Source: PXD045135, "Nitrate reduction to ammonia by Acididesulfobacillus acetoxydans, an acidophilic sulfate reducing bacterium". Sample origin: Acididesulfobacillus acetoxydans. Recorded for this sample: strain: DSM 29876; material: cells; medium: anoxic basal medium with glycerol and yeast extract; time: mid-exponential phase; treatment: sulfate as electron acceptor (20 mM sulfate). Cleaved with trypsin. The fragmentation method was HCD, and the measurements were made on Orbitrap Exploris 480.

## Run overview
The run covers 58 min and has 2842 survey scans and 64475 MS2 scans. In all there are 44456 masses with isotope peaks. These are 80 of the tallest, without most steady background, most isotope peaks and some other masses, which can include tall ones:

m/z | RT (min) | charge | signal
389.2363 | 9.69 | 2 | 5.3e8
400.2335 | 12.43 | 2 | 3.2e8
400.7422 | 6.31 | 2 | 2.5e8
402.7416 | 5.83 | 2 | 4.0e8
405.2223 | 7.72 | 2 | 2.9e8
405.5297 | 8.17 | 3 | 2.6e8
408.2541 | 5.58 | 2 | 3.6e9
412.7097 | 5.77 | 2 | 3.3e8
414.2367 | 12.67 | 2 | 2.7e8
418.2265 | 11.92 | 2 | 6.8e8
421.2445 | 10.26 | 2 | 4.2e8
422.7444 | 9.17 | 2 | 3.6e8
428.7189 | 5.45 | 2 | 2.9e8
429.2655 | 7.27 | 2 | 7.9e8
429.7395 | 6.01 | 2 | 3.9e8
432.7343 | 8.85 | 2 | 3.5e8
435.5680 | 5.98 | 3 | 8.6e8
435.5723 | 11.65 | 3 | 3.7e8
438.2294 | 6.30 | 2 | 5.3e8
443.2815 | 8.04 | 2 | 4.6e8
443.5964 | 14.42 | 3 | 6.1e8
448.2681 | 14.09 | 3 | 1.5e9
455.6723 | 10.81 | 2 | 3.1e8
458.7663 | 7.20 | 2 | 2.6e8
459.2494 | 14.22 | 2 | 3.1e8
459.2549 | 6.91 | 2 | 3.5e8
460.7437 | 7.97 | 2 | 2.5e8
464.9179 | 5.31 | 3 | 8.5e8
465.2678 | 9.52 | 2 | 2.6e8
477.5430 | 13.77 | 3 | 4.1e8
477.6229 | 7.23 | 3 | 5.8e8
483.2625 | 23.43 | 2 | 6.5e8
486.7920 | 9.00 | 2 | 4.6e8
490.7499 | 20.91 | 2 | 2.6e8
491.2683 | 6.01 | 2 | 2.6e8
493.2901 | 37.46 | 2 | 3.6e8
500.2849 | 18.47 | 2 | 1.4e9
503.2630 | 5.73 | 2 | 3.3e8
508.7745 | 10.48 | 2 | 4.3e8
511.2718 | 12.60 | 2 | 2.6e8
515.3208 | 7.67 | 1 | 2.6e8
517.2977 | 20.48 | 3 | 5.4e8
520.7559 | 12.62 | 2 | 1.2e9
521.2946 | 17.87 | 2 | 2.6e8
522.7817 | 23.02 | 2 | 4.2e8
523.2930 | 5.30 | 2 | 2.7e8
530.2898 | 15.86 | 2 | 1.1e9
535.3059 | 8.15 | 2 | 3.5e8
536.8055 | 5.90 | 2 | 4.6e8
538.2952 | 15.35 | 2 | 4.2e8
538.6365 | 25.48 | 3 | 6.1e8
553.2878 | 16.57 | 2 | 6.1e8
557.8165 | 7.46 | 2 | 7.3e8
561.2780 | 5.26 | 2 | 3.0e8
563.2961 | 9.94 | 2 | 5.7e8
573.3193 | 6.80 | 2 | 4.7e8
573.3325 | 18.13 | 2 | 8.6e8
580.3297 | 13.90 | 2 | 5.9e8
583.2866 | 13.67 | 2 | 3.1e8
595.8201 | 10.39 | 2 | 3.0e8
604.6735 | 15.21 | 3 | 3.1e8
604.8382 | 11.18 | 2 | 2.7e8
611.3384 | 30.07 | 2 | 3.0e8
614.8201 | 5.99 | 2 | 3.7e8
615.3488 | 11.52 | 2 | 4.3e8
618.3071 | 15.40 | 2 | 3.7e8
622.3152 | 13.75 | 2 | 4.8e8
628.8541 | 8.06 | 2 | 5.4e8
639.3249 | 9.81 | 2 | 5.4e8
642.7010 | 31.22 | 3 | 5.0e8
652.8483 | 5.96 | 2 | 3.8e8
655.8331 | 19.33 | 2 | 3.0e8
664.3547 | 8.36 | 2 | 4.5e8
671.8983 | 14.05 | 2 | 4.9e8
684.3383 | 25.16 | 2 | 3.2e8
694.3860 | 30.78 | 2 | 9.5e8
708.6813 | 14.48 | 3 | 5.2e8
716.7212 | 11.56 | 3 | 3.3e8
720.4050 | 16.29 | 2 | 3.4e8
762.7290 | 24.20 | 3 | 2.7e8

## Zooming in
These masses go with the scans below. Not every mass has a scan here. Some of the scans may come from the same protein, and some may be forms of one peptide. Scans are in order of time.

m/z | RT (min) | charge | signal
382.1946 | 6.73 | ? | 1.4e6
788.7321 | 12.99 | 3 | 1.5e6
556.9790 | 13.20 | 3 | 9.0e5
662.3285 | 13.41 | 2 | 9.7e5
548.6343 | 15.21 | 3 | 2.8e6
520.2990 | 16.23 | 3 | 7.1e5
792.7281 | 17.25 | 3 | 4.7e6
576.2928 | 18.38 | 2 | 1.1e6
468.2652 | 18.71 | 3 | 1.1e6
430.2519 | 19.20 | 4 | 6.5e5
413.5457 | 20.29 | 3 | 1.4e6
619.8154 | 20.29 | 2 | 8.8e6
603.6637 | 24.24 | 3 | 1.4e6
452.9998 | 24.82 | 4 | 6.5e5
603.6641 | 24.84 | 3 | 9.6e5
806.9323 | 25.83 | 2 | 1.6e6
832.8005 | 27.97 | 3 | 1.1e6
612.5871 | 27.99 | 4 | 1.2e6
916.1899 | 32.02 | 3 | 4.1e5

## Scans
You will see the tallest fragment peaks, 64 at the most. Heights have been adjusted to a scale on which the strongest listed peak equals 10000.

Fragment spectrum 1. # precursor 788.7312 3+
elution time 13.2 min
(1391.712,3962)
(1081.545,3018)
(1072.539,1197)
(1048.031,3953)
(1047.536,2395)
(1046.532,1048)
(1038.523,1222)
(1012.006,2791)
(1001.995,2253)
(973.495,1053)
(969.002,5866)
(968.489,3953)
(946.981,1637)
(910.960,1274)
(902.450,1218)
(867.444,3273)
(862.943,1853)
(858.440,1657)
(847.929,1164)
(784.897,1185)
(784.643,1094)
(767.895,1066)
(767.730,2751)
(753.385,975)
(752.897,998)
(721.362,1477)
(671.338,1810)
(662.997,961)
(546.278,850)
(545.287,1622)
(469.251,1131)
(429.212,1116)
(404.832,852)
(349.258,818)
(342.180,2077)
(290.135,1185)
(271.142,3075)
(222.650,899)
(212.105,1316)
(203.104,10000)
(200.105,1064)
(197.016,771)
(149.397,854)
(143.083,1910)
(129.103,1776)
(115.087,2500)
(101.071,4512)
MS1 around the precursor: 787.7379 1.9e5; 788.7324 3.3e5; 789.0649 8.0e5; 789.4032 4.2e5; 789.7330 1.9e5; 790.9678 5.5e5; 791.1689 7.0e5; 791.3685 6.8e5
Marked peaks:
y2	203.104
y3	290.135
y7	671.338
y14	1391.712
y17^2	862.943
y19^2	968.489
y20^2	1012.006
y21^2	1047.536
b2	143.083
b3	271.142
b4	342.180
b5	429.212
b10	973.495
b22^2	1081.545
y18-18^2	910.960
y21-18^2	1038.523
b22-18^2	1072.539
a2	115.087
internal AQ	200.105
internal PN	212.105
internal PNPVH	545.287
immonium Q	101.071
y21^2 iso1	1048.031
Sequence: AAQASPNPVHPAPSRPDPGNISPS
Match probability: 0.90
Protein: Uncharacterized protein (DEACI_1037, A0A8S0WM87)

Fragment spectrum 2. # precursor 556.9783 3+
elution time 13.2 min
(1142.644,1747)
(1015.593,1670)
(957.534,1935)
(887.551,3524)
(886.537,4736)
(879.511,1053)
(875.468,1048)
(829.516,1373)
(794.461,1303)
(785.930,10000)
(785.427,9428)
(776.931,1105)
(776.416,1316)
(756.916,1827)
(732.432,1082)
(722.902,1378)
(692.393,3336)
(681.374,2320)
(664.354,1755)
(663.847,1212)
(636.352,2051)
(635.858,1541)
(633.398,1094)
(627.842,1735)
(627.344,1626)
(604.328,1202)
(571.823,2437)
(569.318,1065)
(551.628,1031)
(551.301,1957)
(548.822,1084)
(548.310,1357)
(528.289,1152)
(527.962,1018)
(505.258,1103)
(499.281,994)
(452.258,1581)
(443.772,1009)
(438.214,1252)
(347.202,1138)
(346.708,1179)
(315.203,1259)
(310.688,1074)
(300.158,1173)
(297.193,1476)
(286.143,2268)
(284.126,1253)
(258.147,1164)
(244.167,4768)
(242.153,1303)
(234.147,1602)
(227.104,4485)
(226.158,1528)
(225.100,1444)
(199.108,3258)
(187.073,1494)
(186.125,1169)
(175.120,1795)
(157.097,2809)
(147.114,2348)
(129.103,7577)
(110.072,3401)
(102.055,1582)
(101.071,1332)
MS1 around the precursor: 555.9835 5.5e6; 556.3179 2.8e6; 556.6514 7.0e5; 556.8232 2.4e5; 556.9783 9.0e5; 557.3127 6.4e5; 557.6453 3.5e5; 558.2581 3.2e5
Marked peaks:
y1	147.114
y2	244.167
y3	315.203
y4	452.258
y6	681.374
y7	794.461
y8	957.534
y10	1142.644
y10^2	571.823
y11^2	635.858
y12^2	692.393
y13^2	756.916
y14^2	785.427
b2	157.097
b3	286.143
b8	875.468
y2-18	226.158
y3-18	297.193
y6-17	664.354
y11-17^2	627.344
y14-18^2	776.416
a2	129.103
a3	258.147
precursor-17^3	551.301
internal GK	186.125
internal GE	187.073
internal LQ	242.153
internal GEL	300.158
internal TQHA	438.214
immonium Q	101.071
immonium E	102.055
immonium H	110.072
y11-17^2 iso1	627.842
y14^2 iso1	785.930
Sequence: VGELQGKYLTQHAPK
Match probability: 0.99
Protein: D-xylose-binding periplasmic protein (DEACI_2805, A0A8S0XCH0)

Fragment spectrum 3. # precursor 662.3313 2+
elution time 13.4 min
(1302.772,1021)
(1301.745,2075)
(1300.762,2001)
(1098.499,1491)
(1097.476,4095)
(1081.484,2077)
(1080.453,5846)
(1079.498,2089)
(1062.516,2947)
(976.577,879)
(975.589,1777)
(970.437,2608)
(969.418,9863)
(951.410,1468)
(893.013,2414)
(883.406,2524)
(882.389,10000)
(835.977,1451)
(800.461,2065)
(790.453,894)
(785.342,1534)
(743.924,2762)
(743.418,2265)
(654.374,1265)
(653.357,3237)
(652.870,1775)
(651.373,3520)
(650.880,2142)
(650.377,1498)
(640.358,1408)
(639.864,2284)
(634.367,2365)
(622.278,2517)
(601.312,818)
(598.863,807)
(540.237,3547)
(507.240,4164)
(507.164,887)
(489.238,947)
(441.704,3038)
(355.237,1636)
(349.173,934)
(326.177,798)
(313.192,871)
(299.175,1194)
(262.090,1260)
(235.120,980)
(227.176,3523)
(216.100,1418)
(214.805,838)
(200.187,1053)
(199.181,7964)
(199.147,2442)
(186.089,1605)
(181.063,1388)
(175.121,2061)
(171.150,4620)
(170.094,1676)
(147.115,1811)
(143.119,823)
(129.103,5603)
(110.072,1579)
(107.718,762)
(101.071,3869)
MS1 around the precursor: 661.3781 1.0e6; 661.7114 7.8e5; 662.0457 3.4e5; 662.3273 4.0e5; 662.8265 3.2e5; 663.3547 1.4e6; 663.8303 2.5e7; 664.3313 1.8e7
Marked peaks:
y1	147.115
y3	349.173
y5	507.240
y6	622.278
y7	785.342
y8	882.389
y8^2	441.704
y9	969.418
y10	1097.476
b2	227.176
b3	355.237
b10	1062.516
y1-18	129.103
y5-18	489.238
y9-18	951.410
y10-17	1080.453
y10-18^2	540.237
a2	199.181
internal QS	216.100
immonium Q	101.071
Sequence: IIQSPYDGTSDK
Match probability: 0.99
Protein: Periplasmic binding protein domain (DEACI_2058, A0A8S0WFV9)

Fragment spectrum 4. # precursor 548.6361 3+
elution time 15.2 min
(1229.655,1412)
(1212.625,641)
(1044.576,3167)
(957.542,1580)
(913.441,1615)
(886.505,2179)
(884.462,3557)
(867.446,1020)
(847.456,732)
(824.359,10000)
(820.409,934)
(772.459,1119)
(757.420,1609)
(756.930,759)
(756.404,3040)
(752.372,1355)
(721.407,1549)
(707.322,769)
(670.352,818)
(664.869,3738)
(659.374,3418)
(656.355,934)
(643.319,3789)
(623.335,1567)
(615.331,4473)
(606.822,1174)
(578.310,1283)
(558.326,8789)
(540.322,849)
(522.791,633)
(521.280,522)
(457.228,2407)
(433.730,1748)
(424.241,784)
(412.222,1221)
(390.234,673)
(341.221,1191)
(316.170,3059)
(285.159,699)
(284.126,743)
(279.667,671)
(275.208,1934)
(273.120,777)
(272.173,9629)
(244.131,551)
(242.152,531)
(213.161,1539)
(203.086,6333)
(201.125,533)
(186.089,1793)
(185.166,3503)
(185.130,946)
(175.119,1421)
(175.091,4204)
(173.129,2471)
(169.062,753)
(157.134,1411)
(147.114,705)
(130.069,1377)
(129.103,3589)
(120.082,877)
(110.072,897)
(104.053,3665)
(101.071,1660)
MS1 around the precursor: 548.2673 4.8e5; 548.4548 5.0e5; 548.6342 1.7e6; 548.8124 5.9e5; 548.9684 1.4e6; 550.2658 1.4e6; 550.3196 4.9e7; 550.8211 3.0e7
Marked peaks:
y1	147.114
y2	275.208
y3	390.234
y5	558.326
y5^2	279.667
y6	659.374
y7	772.459
y8	886.505
y9	957.542
y10	1044.576
y10^2	522.791
y12	1229.655
y12^2	615.331
y13^2	664.869
y14^2	721.407
y15^2	756.930
b2	203.086
b3	316.170
y1-18	129.103
y5-18	540.322
y11-17^2	578.310
y12-17	1212.625
y12-17^2	606.822
y13-17^2	656.355
a2	175.091
internal AI-28	157.134
internal AI	185.130
internal GQ	186.089
internal DK	244.131
internal GQS	273.120
internal PAD	284.126
internal VGQ	285.159
internal PADK	412.222
immonium Q	101.071
immonium M	104.053
Sequence: MAIVGQSANLTPADKK
Match probability: 0.99
Protein: Pyrimidine-nucleoside phosphorylase (DEACI_1291, A0A8S0W2D9)
Another precursor seems to contribute: VIQLGENPAR, 2+, precursor 548.81. Ions: y1 175.119, b2 213.161, b3 341.221, y6 643.319, y7 756.404, y8 884.462

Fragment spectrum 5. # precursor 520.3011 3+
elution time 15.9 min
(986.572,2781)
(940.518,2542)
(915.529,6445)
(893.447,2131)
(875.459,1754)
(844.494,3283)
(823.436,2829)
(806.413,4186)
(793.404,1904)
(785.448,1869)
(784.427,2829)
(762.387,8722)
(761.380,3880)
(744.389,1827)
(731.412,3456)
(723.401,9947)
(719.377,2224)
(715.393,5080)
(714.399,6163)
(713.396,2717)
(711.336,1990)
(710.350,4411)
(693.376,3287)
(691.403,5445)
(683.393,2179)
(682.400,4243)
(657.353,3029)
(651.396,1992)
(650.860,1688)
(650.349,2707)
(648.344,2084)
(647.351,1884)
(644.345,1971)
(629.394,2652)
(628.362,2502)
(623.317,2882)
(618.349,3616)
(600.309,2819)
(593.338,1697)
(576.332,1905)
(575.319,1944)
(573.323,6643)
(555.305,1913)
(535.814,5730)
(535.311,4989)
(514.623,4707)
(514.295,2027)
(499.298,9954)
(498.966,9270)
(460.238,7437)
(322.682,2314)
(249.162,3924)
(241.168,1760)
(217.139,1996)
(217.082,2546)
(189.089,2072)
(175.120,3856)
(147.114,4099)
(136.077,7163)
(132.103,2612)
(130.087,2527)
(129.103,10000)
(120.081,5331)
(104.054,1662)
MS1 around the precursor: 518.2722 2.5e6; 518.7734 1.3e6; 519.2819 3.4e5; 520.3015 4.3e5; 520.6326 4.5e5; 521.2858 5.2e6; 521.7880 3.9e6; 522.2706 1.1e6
Marked peaks:
y1	132.103
y6	731.412
y7	844.494
y8	915.529
y9	986.572
b4	460.238
b5	573.323
b6^2	322.682
b7	715.393
b12^2	650.349
b13^2	714.399
y6-18	713.396
y13-17^2	693.376
b2-17^2	120.081
b5-18	555.305
b7-64	651.396
precursor-64^3	498.966
precursor-18^3	514.295
precursor-17^3	514.623
immonium M	104.054
precursor-64^3 iso1	499.298
Sequence: RVGM(ox)IAAIERGEKI
Match probability: 0.99
Protein: Galactose-6-phosphate isomerase/Ribose-5-phosphate isomerase (DEACI_0368, A0A8S0WVN3)

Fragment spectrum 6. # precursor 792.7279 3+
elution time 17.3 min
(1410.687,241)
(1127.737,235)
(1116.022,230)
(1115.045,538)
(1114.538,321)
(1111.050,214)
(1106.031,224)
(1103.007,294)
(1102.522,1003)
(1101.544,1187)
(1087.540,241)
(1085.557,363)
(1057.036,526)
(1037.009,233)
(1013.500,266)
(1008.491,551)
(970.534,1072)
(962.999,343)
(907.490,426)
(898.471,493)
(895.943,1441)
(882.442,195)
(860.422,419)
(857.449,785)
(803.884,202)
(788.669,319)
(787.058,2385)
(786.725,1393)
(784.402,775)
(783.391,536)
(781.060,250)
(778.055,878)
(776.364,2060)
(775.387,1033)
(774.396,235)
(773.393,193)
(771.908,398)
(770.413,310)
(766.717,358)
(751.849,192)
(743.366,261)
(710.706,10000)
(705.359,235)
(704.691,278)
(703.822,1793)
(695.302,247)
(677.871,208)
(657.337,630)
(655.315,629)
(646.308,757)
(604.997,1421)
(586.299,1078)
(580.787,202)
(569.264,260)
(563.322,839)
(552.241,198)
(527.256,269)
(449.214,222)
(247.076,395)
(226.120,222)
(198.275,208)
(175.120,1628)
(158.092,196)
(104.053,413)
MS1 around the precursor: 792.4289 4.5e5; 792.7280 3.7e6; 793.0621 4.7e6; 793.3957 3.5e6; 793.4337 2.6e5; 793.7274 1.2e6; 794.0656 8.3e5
Marked peaks:
y1	175.120
y5	586.299
y6	657.337
y7	770.413
y8	857.449
y9	970.534
y10	1085.557
y12^2	677.871
y14^2	771.908
y19^3	710.706
b2	247.076
b11^2	646.308
b12^2	703.822
b14^2	803.884
b15^2	860.422
b16^2	895.943
b18^2	1008.491
b19^2	1037.009
b20^2	1101.544
y1-17	158.092
y5-17	569.264
y16-17^2	898.471
y17-17^2	962.999
y19-17^2	1057.036
y20-17^2	1114.538
b12-17^2	695.302
b13-17^2	751.849
precursor-18^3	786.725
precursor-17^3	787.058
internal PQ	226.120
immonium M	104.053
y20-17^2 iso1	1115.045
Sequence: MDSTENRSTIRDISLAPQGER
Match probability: 0.99
Protein: Adenosylhomocysteinase (ahcY, A0A8S0W2Z2)

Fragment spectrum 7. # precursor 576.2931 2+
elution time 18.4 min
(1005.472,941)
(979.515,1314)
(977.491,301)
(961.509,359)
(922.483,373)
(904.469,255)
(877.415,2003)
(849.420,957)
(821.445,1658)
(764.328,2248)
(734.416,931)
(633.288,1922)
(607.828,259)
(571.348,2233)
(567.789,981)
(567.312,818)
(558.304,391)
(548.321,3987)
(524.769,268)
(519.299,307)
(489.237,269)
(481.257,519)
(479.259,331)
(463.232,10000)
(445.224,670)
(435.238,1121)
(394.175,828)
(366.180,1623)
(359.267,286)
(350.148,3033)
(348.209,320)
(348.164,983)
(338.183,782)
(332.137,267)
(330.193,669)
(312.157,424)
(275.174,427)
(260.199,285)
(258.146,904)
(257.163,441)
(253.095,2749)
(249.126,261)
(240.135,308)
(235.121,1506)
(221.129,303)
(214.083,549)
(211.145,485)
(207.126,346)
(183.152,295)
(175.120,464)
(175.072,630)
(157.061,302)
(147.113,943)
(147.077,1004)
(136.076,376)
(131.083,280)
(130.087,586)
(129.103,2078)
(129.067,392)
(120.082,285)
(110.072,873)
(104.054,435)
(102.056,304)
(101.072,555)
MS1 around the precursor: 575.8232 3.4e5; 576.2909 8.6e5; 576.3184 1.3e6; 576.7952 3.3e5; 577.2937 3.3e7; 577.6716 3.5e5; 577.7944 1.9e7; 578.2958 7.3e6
Marked peaks:
y1	147.113
y2	275.174
y4	519.299
b5	633.288
b6	764.328
b7	877.415
b8	1005.472
y1-18	129.103
y1-17	130.087
y2-18	257.163
y2-17	258.146
a7	849.420
immonium Q	101.072
immonium M	104.054
Sequence: MRMVDMIQK
Match probability: 0.98
Protein: Pyrimidine-nucleoside phosphorylase (DEACI_1291, A0A8S0W2D9)
Another precursor seems to contribute: SSGTSYPDVLK, 2+, precursor 577.29. Ions: b2 175.072, y2 260.199, y3 359.267, y5 571.348, y6 734.416, y7 821.445, y9 979.515

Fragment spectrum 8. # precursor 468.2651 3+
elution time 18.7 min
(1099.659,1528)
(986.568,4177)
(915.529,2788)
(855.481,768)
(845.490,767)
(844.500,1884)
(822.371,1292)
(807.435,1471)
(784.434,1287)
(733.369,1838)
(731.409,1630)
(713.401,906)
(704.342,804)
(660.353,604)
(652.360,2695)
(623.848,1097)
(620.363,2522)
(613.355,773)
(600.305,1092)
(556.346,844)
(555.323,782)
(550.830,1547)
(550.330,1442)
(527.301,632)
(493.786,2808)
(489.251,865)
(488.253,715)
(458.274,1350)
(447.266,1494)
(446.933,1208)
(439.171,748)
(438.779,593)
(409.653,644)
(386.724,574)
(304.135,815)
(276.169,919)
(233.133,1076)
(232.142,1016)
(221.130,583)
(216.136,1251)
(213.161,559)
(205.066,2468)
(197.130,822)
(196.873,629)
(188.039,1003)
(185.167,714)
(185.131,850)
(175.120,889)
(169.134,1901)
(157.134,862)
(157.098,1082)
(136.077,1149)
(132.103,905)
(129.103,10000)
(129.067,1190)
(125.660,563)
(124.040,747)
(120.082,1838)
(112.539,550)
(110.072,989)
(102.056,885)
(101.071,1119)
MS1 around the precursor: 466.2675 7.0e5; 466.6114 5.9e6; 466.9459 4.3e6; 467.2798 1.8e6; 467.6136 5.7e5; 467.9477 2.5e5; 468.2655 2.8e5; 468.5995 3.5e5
Against scan 5, this peptide measures about 156.11 Da lighter. Shared peaks include that scan's y1, y6, y7, y8 and y9. Shifted by that mass: scan 5's b4 to 304.135 (b3 here).
Marked peaks:
y1	132.103
y6	731.409
y7	844.500
y8	915.529
y8^2	458.274
y9	986.568
y9^2	493.786
y10	1099.659
y10^2	550.330
y11^2	623.848
y12^2	652.360
b2	157.098
b3	304.135
b5	488.253
y6-18	713.401
y12-64^2	620.363
a2	129.103
precursor-64^3	446.933
internal IA-28	157.134
internal IA	185.131
internal GM(ox)	205.066
immonium E	102.056
precursor-64^3 iso1	447.266
y10^2 iso1	550.830
Sequence: VGM(ox)IAAIERGEKI
Match probability: 0.99
Protein: Galactose-6-phosphate isomerase/Ribose-5-phosphate isomerase (DEACI_0368, A0A8S0WVN3)

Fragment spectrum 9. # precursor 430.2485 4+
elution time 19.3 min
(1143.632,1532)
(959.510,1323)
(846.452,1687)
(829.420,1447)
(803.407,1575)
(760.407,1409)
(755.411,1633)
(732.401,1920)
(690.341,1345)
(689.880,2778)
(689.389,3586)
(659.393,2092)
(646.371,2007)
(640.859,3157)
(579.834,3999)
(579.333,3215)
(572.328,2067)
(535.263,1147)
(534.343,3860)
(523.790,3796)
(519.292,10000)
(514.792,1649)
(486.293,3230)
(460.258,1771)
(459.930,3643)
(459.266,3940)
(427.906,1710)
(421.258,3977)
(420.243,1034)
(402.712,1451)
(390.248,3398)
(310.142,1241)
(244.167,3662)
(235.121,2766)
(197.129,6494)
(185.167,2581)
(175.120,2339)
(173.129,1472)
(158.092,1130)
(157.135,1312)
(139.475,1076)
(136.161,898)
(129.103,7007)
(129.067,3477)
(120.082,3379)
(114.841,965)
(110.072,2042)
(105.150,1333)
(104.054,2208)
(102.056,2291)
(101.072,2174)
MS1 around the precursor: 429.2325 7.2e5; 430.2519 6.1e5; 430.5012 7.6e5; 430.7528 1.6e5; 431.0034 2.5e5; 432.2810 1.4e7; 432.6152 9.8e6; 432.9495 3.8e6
Marked peaks: no ion series assigned
Sequence: unassigned

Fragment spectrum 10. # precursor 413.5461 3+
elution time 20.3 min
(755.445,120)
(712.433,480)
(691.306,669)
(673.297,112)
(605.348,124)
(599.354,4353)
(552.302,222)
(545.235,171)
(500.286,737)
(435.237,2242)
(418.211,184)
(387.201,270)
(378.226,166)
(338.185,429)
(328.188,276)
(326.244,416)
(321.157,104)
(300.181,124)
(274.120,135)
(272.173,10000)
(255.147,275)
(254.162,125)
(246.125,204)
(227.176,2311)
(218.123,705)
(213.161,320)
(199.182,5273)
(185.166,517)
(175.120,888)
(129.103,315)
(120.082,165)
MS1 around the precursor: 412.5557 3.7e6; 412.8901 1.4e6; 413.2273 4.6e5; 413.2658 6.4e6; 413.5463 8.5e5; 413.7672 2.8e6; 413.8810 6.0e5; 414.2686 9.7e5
Marked peaks:
y1	175.120
y2	338.185
y3	435.237
y3^2	218.123
y5	605.348
b7	691.306
y2-17	321.157
y3-17	418.211
b5-18	545.235
b7-18	673.297
immonium F	120.082
Sequence: DGDKFAGIPYR
Match probability: 0.99
Protein: Flavin reductase like domain protein (DEACI_0787, A0A8S0WQR3)
Another precursor seems to contribute: LIVIDPR, 2+, precursor 413.27. Ions: b2 227.176, y2 272.173, b3 326.244, y3 387.201, y4 500.286, y5 599.354

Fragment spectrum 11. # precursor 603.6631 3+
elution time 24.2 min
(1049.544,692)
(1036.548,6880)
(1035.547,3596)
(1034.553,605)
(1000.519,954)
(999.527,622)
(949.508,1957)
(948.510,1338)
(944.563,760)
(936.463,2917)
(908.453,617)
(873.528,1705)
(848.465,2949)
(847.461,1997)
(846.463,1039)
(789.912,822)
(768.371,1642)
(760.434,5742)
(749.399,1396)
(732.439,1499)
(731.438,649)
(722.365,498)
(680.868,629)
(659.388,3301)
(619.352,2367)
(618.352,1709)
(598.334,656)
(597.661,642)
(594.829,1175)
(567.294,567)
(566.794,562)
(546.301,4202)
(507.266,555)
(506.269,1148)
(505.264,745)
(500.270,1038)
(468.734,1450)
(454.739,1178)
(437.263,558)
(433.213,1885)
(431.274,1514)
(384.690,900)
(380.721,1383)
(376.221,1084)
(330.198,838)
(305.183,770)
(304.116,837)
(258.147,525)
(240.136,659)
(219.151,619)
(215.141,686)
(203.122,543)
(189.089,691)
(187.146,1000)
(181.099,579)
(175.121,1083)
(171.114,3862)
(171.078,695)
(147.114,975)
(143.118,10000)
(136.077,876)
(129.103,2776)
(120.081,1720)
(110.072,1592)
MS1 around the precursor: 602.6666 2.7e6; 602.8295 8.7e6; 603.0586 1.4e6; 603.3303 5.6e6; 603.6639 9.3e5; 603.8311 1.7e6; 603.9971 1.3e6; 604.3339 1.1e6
Marked peaks:
y1	175.121
y3	431.274
y4	546.301
y5	659.388
y5^2	330.198
y6	760.434
y6^2	380.721
y7	873.528
y7^2	437.263
y8	944.563
y12^2	680.868
y13^2	749.399
b7	768.371
b7^2	384.690
b8^2	433.213
b9	936.463
b9^2	468.734
b10	1049.544
y11-18^2	598.334
y15-18^2	847.461
b2-18	181.099
b11-18^2	566.794
a2	171.114
precursor-18^3	597.661
internal TI-28	187.146
internal TI	215.141
immonium H	110.072
immonium F	120.081
b11-18^2 iso1	567.294
Sequence: PTIHFDGPALTIDQKR
Match probability: 0.99
Protein: Interconverting Keto-and Enol-Groups (DEACI_1327, A0A8S0WMM8)
Another precursor seems to contribute: GISTDILEASAK, 2+, precursor 602.83. Ions: y1 147.114, b3 258.147, y3 305.183, y4 376.221, y5 505.264, y6 618.352, y7 731.438, y8 846.463

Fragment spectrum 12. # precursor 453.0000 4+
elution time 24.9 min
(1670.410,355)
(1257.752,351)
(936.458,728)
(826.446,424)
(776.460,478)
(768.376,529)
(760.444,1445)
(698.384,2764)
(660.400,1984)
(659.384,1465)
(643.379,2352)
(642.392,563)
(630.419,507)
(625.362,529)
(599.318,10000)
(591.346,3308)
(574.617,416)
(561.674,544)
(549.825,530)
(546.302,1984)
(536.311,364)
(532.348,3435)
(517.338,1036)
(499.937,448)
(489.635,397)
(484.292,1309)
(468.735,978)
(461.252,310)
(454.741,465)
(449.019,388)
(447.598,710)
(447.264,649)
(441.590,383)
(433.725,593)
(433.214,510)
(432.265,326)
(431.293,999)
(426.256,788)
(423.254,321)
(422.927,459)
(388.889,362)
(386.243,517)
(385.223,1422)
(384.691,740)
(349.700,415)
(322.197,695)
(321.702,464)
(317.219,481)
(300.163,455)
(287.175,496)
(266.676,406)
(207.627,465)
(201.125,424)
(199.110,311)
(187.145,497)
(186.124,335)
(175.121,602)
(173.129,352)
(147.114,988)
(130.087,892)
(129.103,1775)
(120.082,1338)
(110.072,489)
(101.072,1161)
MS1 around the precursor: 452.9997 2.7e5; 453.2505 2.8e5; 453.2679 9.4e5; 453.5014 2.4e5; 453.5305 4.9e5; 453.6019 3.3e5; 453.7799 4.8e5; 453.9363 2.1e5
Same neutral mass as scan 11, at another charge. Recurring here: scan 11's b7^2, b8^2, b9, b9^2, y1, y4, y5 and y6.
Marked peaks:
y1	175.121
y4	546.302
y5	659.384
y6	760.444
y10^2	549.825
y13^3	499.937
b2	199.110
b7	768.376
b7^2	384.691
b8^2	433.214
b9	936.458
b9^2	468.735
y3-17^2	207.627
immonium Q	101.072
immonium H	110.072
immonium F	120.082
Sequence: PTIHFDGPALTIDQKR
Match probability: 0.99
Protein: Interconverting Keto-and Enol-Groups (DEACI_1327, A0A8S0WMM8)
Another precursor seems to contribute: RIDVDVQTGKVK, 3+, precursor 453.27. Ions: y1 147.114, b3 385.223, b4 484.292, y5 532.348, b5 599.318, b7 826.446

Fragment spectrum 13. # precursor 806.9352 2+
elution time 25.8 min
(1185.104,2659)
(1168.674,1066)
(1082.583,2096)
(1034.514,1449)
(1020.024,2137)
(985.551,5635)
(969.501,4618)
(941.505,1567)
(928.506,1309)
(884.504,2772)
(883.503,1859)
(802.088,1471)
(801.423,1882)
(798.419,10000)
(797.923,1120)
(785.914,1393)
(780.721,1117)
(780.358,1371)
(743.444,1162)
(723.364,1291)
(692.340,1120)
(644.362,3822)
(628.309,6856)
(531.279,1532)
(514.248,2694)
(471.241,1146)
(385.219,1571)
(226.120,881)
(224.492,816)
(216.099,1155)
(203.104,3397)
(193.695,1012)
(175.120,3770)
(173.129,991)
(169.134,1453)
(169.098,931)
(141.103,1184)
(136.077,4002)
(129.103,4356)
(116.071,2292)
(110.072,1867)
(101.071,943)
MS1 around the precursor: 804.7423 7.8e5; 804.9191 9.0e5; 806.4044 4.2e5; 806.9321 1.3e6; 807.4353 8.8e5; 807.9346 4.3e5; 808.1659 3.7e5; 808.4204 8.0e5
Marked peaks:
y1	175.120
y5	531.279
y6	644.362
y9	985.551
b3	385.219
b6	628.309
b9	969.501
b10	1082.583
y5-17	514.248
a9	941.505
precursor-18^2	797.923
precursor-17^2	798.419
internal PA-28	141.103
internal PA	169.098
internal PAG	226.120
Sequence: RVEAGDVLEIPAGMR
Match probability: 0.90
Protein: Mannose-1-phosphate guanylyltransferase (DEACI_0186, A0A8S0X2X1)

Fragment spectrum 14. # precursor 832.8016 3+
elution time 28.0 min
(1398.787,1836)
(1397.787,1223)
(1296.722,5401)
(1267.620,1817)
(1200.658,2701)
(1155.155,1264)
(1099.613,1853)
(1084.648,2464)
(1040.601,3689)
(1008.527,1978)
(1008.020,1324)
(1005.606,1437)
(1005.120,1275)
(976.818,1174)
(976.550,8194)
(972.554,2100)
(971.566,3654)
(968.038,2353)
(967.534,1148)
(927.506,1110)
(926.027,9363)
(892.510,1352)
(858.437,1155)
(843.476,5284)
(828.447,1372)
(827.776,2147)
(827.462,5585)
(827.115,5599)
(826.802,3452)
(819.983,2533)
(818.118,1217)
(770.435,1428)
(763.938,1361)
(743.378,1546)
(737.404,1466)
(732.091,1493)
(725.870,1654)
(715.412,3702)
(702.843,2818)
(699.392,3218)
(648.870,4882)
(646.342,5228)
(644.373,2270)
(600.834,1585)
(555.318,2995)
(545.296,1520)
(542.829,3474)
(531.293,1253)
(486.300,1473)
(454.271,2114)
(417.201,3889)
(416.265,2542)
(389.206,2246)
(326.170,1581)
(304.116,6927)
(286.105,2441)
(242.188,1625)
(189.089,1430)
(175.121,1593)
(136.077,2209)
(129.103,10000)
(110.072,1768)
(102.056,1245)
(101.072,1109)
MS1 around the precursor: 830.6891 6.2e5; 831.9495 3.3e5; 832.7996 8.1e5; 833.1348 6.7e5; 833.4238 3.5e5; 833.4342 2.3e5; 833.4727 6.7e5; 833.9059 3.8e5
Marked peaks:
y1	175.121
y4	416.265
y5	531.293
y6	644.373
y7	715.412
y8	843.476
y9	971.566
y10	1084.648
y10^2	542.829
y12	1296.722
y12^2	648.870
y13	1397.787
y13^2	699.392
y15^2	819.983
y17^2	926.027
y18^2	976.550
y19^2	1040.601
b2	189.089
b3	304.116
b4	417.201
b5	545.296
b6	646.342
b8	858.437
b10	1099.613
b11	1200.658
b11^2	600.834
b15^2	827.462
y18-18^2	967.534
y18-17^2	968.038
b3-18	286.105
a4	389.206
precursor-18^3	826.802
precursor-17^3	827.115
internal LK	242.188
internal PDLK	454.271
internal PDLKT	555.318
immonium Q	101.072
y13 iso1	1398.787
Sequence: STDLKTPDLKTPDLKQALDLAGR
Match probability: 0.99
Protein: bis(5'-nucleosyl)-tetraphosphatase (symmetrical) (DEACI_0017, A0A8S0Y1B5)

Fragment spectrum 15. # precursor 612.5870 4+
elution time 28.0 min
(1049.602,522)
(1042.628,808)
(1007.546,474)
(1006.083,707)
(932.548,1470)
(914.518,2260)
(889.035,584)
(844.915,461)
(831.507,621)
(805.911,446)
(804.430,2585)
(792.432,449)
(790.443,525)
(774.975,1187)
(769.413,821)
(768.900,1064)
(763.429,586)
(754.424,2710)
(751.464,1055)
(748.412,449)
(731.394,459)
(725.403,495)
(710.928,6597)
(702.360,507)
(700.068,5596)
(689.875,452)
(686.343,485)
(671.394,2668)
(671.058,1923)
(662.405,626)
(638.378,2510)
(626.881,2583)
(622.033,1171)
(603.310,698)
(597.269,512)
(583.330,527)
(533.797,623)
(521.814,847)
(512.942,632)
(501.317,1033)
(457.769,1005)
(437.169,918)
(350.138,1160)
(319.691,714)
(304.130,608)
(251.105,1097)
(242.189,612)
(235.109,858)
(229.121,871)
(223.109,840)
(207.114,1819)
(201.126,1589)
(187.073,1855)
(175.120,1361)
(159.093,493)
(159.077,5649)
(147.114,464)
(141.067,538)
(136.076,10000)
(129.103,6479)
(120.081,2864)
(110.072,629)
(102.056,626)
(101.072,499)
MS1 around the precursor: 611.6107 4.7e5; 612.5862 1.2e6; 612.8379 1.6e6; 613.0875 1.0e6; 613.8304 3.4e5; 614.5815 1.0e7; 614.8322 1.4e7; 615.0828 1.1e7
Marked peaks:
y1	175.120
y4	501.317
y5	638.378
y5^2	319.691
y6	751.464
y7	914.518
y7^2	457.769
y8	1042.628
y8^2	521.814
y10^2	626.881
y11^2	662.405
y12^2	710.928
y13^2	774.975
y15^2	889.035
y16^2	932.548
y16^3	622.033
y17^2	1006.083
y17^3	671.058
y18^2	1049.602
y18^3	700.068
y19^3	754.424
b2	187.073
b3	350.138
b4	437.169
a2	159.077
internal DL-28	201.126
internal AY-28	207.114
internal YS-28	223.109
internal DL	229.121
internal AY	235.109
internal LK	242.189
internal YS	251.105
immonium Q	101.072
immonium H	110.072
immonium F	120.081
immonium Y	136.076
y17^3 iso1	671.394
Sequence: DAYSFSDLKPAPIKYIHQVVR
Match probability: 0.99
Protein: Pyrimidine-nucleoside phosphorylase (DEACI_1291, A0A8S0W2D9)

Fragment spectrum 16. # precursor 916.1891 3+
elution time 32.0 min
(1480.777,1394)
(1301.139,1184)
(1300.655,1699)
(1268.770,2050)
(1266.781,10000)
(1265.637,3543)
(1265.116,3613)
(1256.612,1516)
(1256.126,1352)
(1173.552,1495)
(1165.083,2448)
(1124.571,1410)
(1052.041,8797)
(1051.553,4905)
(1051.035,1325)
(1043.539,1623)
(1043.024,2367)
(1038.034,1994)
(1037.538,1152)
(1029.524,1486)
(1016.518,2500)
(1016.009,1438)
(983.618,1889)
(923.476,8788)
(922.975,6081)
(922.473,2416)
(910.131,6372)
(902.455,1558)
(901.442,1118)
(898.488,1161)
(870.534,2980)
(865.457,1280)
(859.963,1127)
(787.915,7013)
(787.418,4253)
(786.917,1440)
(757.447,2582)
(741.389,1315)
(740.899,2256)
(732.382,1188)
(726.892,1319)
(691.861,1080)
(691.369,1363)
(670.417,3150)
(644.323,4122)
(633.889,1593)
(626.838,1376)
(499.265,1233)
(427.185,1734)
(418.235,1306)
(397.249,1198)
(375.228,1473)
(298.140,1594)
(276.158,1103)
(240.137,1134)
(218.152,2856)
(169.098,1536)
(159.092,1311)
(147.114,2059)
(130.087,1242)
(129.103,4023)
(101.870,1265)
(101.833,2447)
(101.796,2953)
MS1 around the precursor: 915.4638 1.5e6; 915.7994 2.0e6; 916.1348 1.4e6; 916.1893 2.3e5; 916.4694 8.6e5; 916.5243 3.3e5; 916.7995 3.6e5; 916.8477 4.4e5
Marked peaks:
y1	147.114
y2	276.158
y3	375.228
y6	670.417
y7	757.447
y8	870.534
y9	983.618
y12	1266.781
y12^2	633.889
b2	169.098
b3	240.137
b13^2	626.838
b14^2	691.369
b15	1480.777
b15^2	740.899
y1-18	129.103
y1-17	130.087
b15-17^2	732.382
internal PSVL	397.249
Sequence: APATNGTINNGKIEVPSVLLSPVVVEK
Match probability: 0.90
Protein: D-xylose-binding periplasmic protein (DEACI_2805, A0A8S0XCH0)

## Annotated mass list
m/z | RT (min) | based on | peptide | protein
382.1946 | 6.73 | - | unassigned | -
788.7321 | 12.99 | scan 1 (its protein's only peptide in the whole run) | AAQASPNPVHPAPSRPDPGNISPS | Uncharacterized protein (A0A8S0WM87) (rests on one peptide)
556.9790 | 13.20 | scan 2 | VGELQGKYLTQHAPK | D-xylose-binding periplasmic protein (A0A8S0XCH0)
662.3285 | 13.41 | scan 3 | IIQSPYDGTSDK | Periplasmic binding protein domain (A0A8S0WFV9)
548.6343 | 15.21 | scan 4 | MAIVGQSANLTPADKK | Pyrimidine-nucleoside phosphorylase (A0A8S0W2D9)
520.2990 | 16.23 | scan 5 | RVGM(ox)IAAIERGEKI | Galactose-6-phosphate isomerase/Ribose-5-phosphate isomerase (A0A8S0WVN3)
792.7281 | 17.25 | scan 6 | MDSTENRSTIRDISLAPQGER | ahcY
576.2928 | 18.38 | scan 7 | MRMVDMIQK | Pyrimidine-nucleoside phosphorylase (A0A8S0W2D9)
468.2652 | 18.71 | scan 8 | VGM(ox)IAAIERGEKI | Galactose-6-phosphate isomerase/Ribose-5-phosphate isomerase (A0A8S0WVN3)
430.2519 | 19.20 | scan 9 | unassigned | -
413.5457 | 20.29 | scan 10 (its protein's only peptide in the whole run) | DGDKFAGIPYR | Flavin reductase like domain protein (A0A8S0WQR3) (rests on one peptide)
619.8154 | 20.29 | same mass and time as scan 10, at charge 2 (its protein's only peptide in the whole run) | DGDKFAGIPYR | Flavin reductase like domain protein (A0A8S0WQR3) (rests on one peptide)
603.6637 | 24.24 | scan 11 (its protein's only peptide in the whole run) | PTIHFDGPALTIDQKR | Interconverting Keto-and Enol-Groups (A0A8S0WMM8) (rests on one peptide)
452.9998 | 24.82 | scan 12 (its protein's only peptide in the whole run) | PTIHFDGPALTIDQKR | Interconverting Keto-and Enol-Groups (A0A8S0WMM8) (rests on one peptide)
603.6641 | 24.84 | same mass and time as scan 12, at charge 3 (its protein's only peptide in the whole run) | PTIHFDGPALTIDQKR | Interconverting Keto-and Enol-Groups (A0A8S0WMM8) (rests on one peptide)
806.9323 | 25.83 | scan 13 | RVEAGDVLEIPAGMR | Mannose-1-phosphate guanylyltransferase (A0A8S0X2X1)
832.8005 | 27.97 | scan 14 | STDLKTPDLKTPDLKQALDLAGR | bis(5'-nucleosyl)-tetraphosphatase (symmetrical) (A0A8S0Y1B5)
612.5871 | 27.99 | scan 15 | DAYSFSDLKPAPIKYIHQVVR | Pyrimidine-nucleoside phosphorylase (A0A8S0W2D9)
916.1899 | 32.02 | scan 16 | APATNGTINNGKIEVPSVLLSPVVVEK | D-xylose-binding periplasmic protein (A0A8S0XCH0)

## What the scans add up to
- Scans 2 and 16: 2 peptides of D-xylose-binding periplasmic protein (DEACI_2805, A0A8S0XCH0). These scans cover residues 151-165 and 305-331 of its 352 residues.
- Scans 4, 7 and 15: 3 peptides of Pyrimidine-nucleoside phosphorylase (DEACI_1291, A0A8S0W2D9). These scans cover residues 1-9, 148-163 and 413-433 of its 433 residues.
- Scans 5 and 8: 2 peptides of Galactose-6-phosphate isomerase/Ribose-5-phosphate isomerase (DEACI_0368, A0A8S0WVN3). These scans cover residues 136-149 of its 149 residues.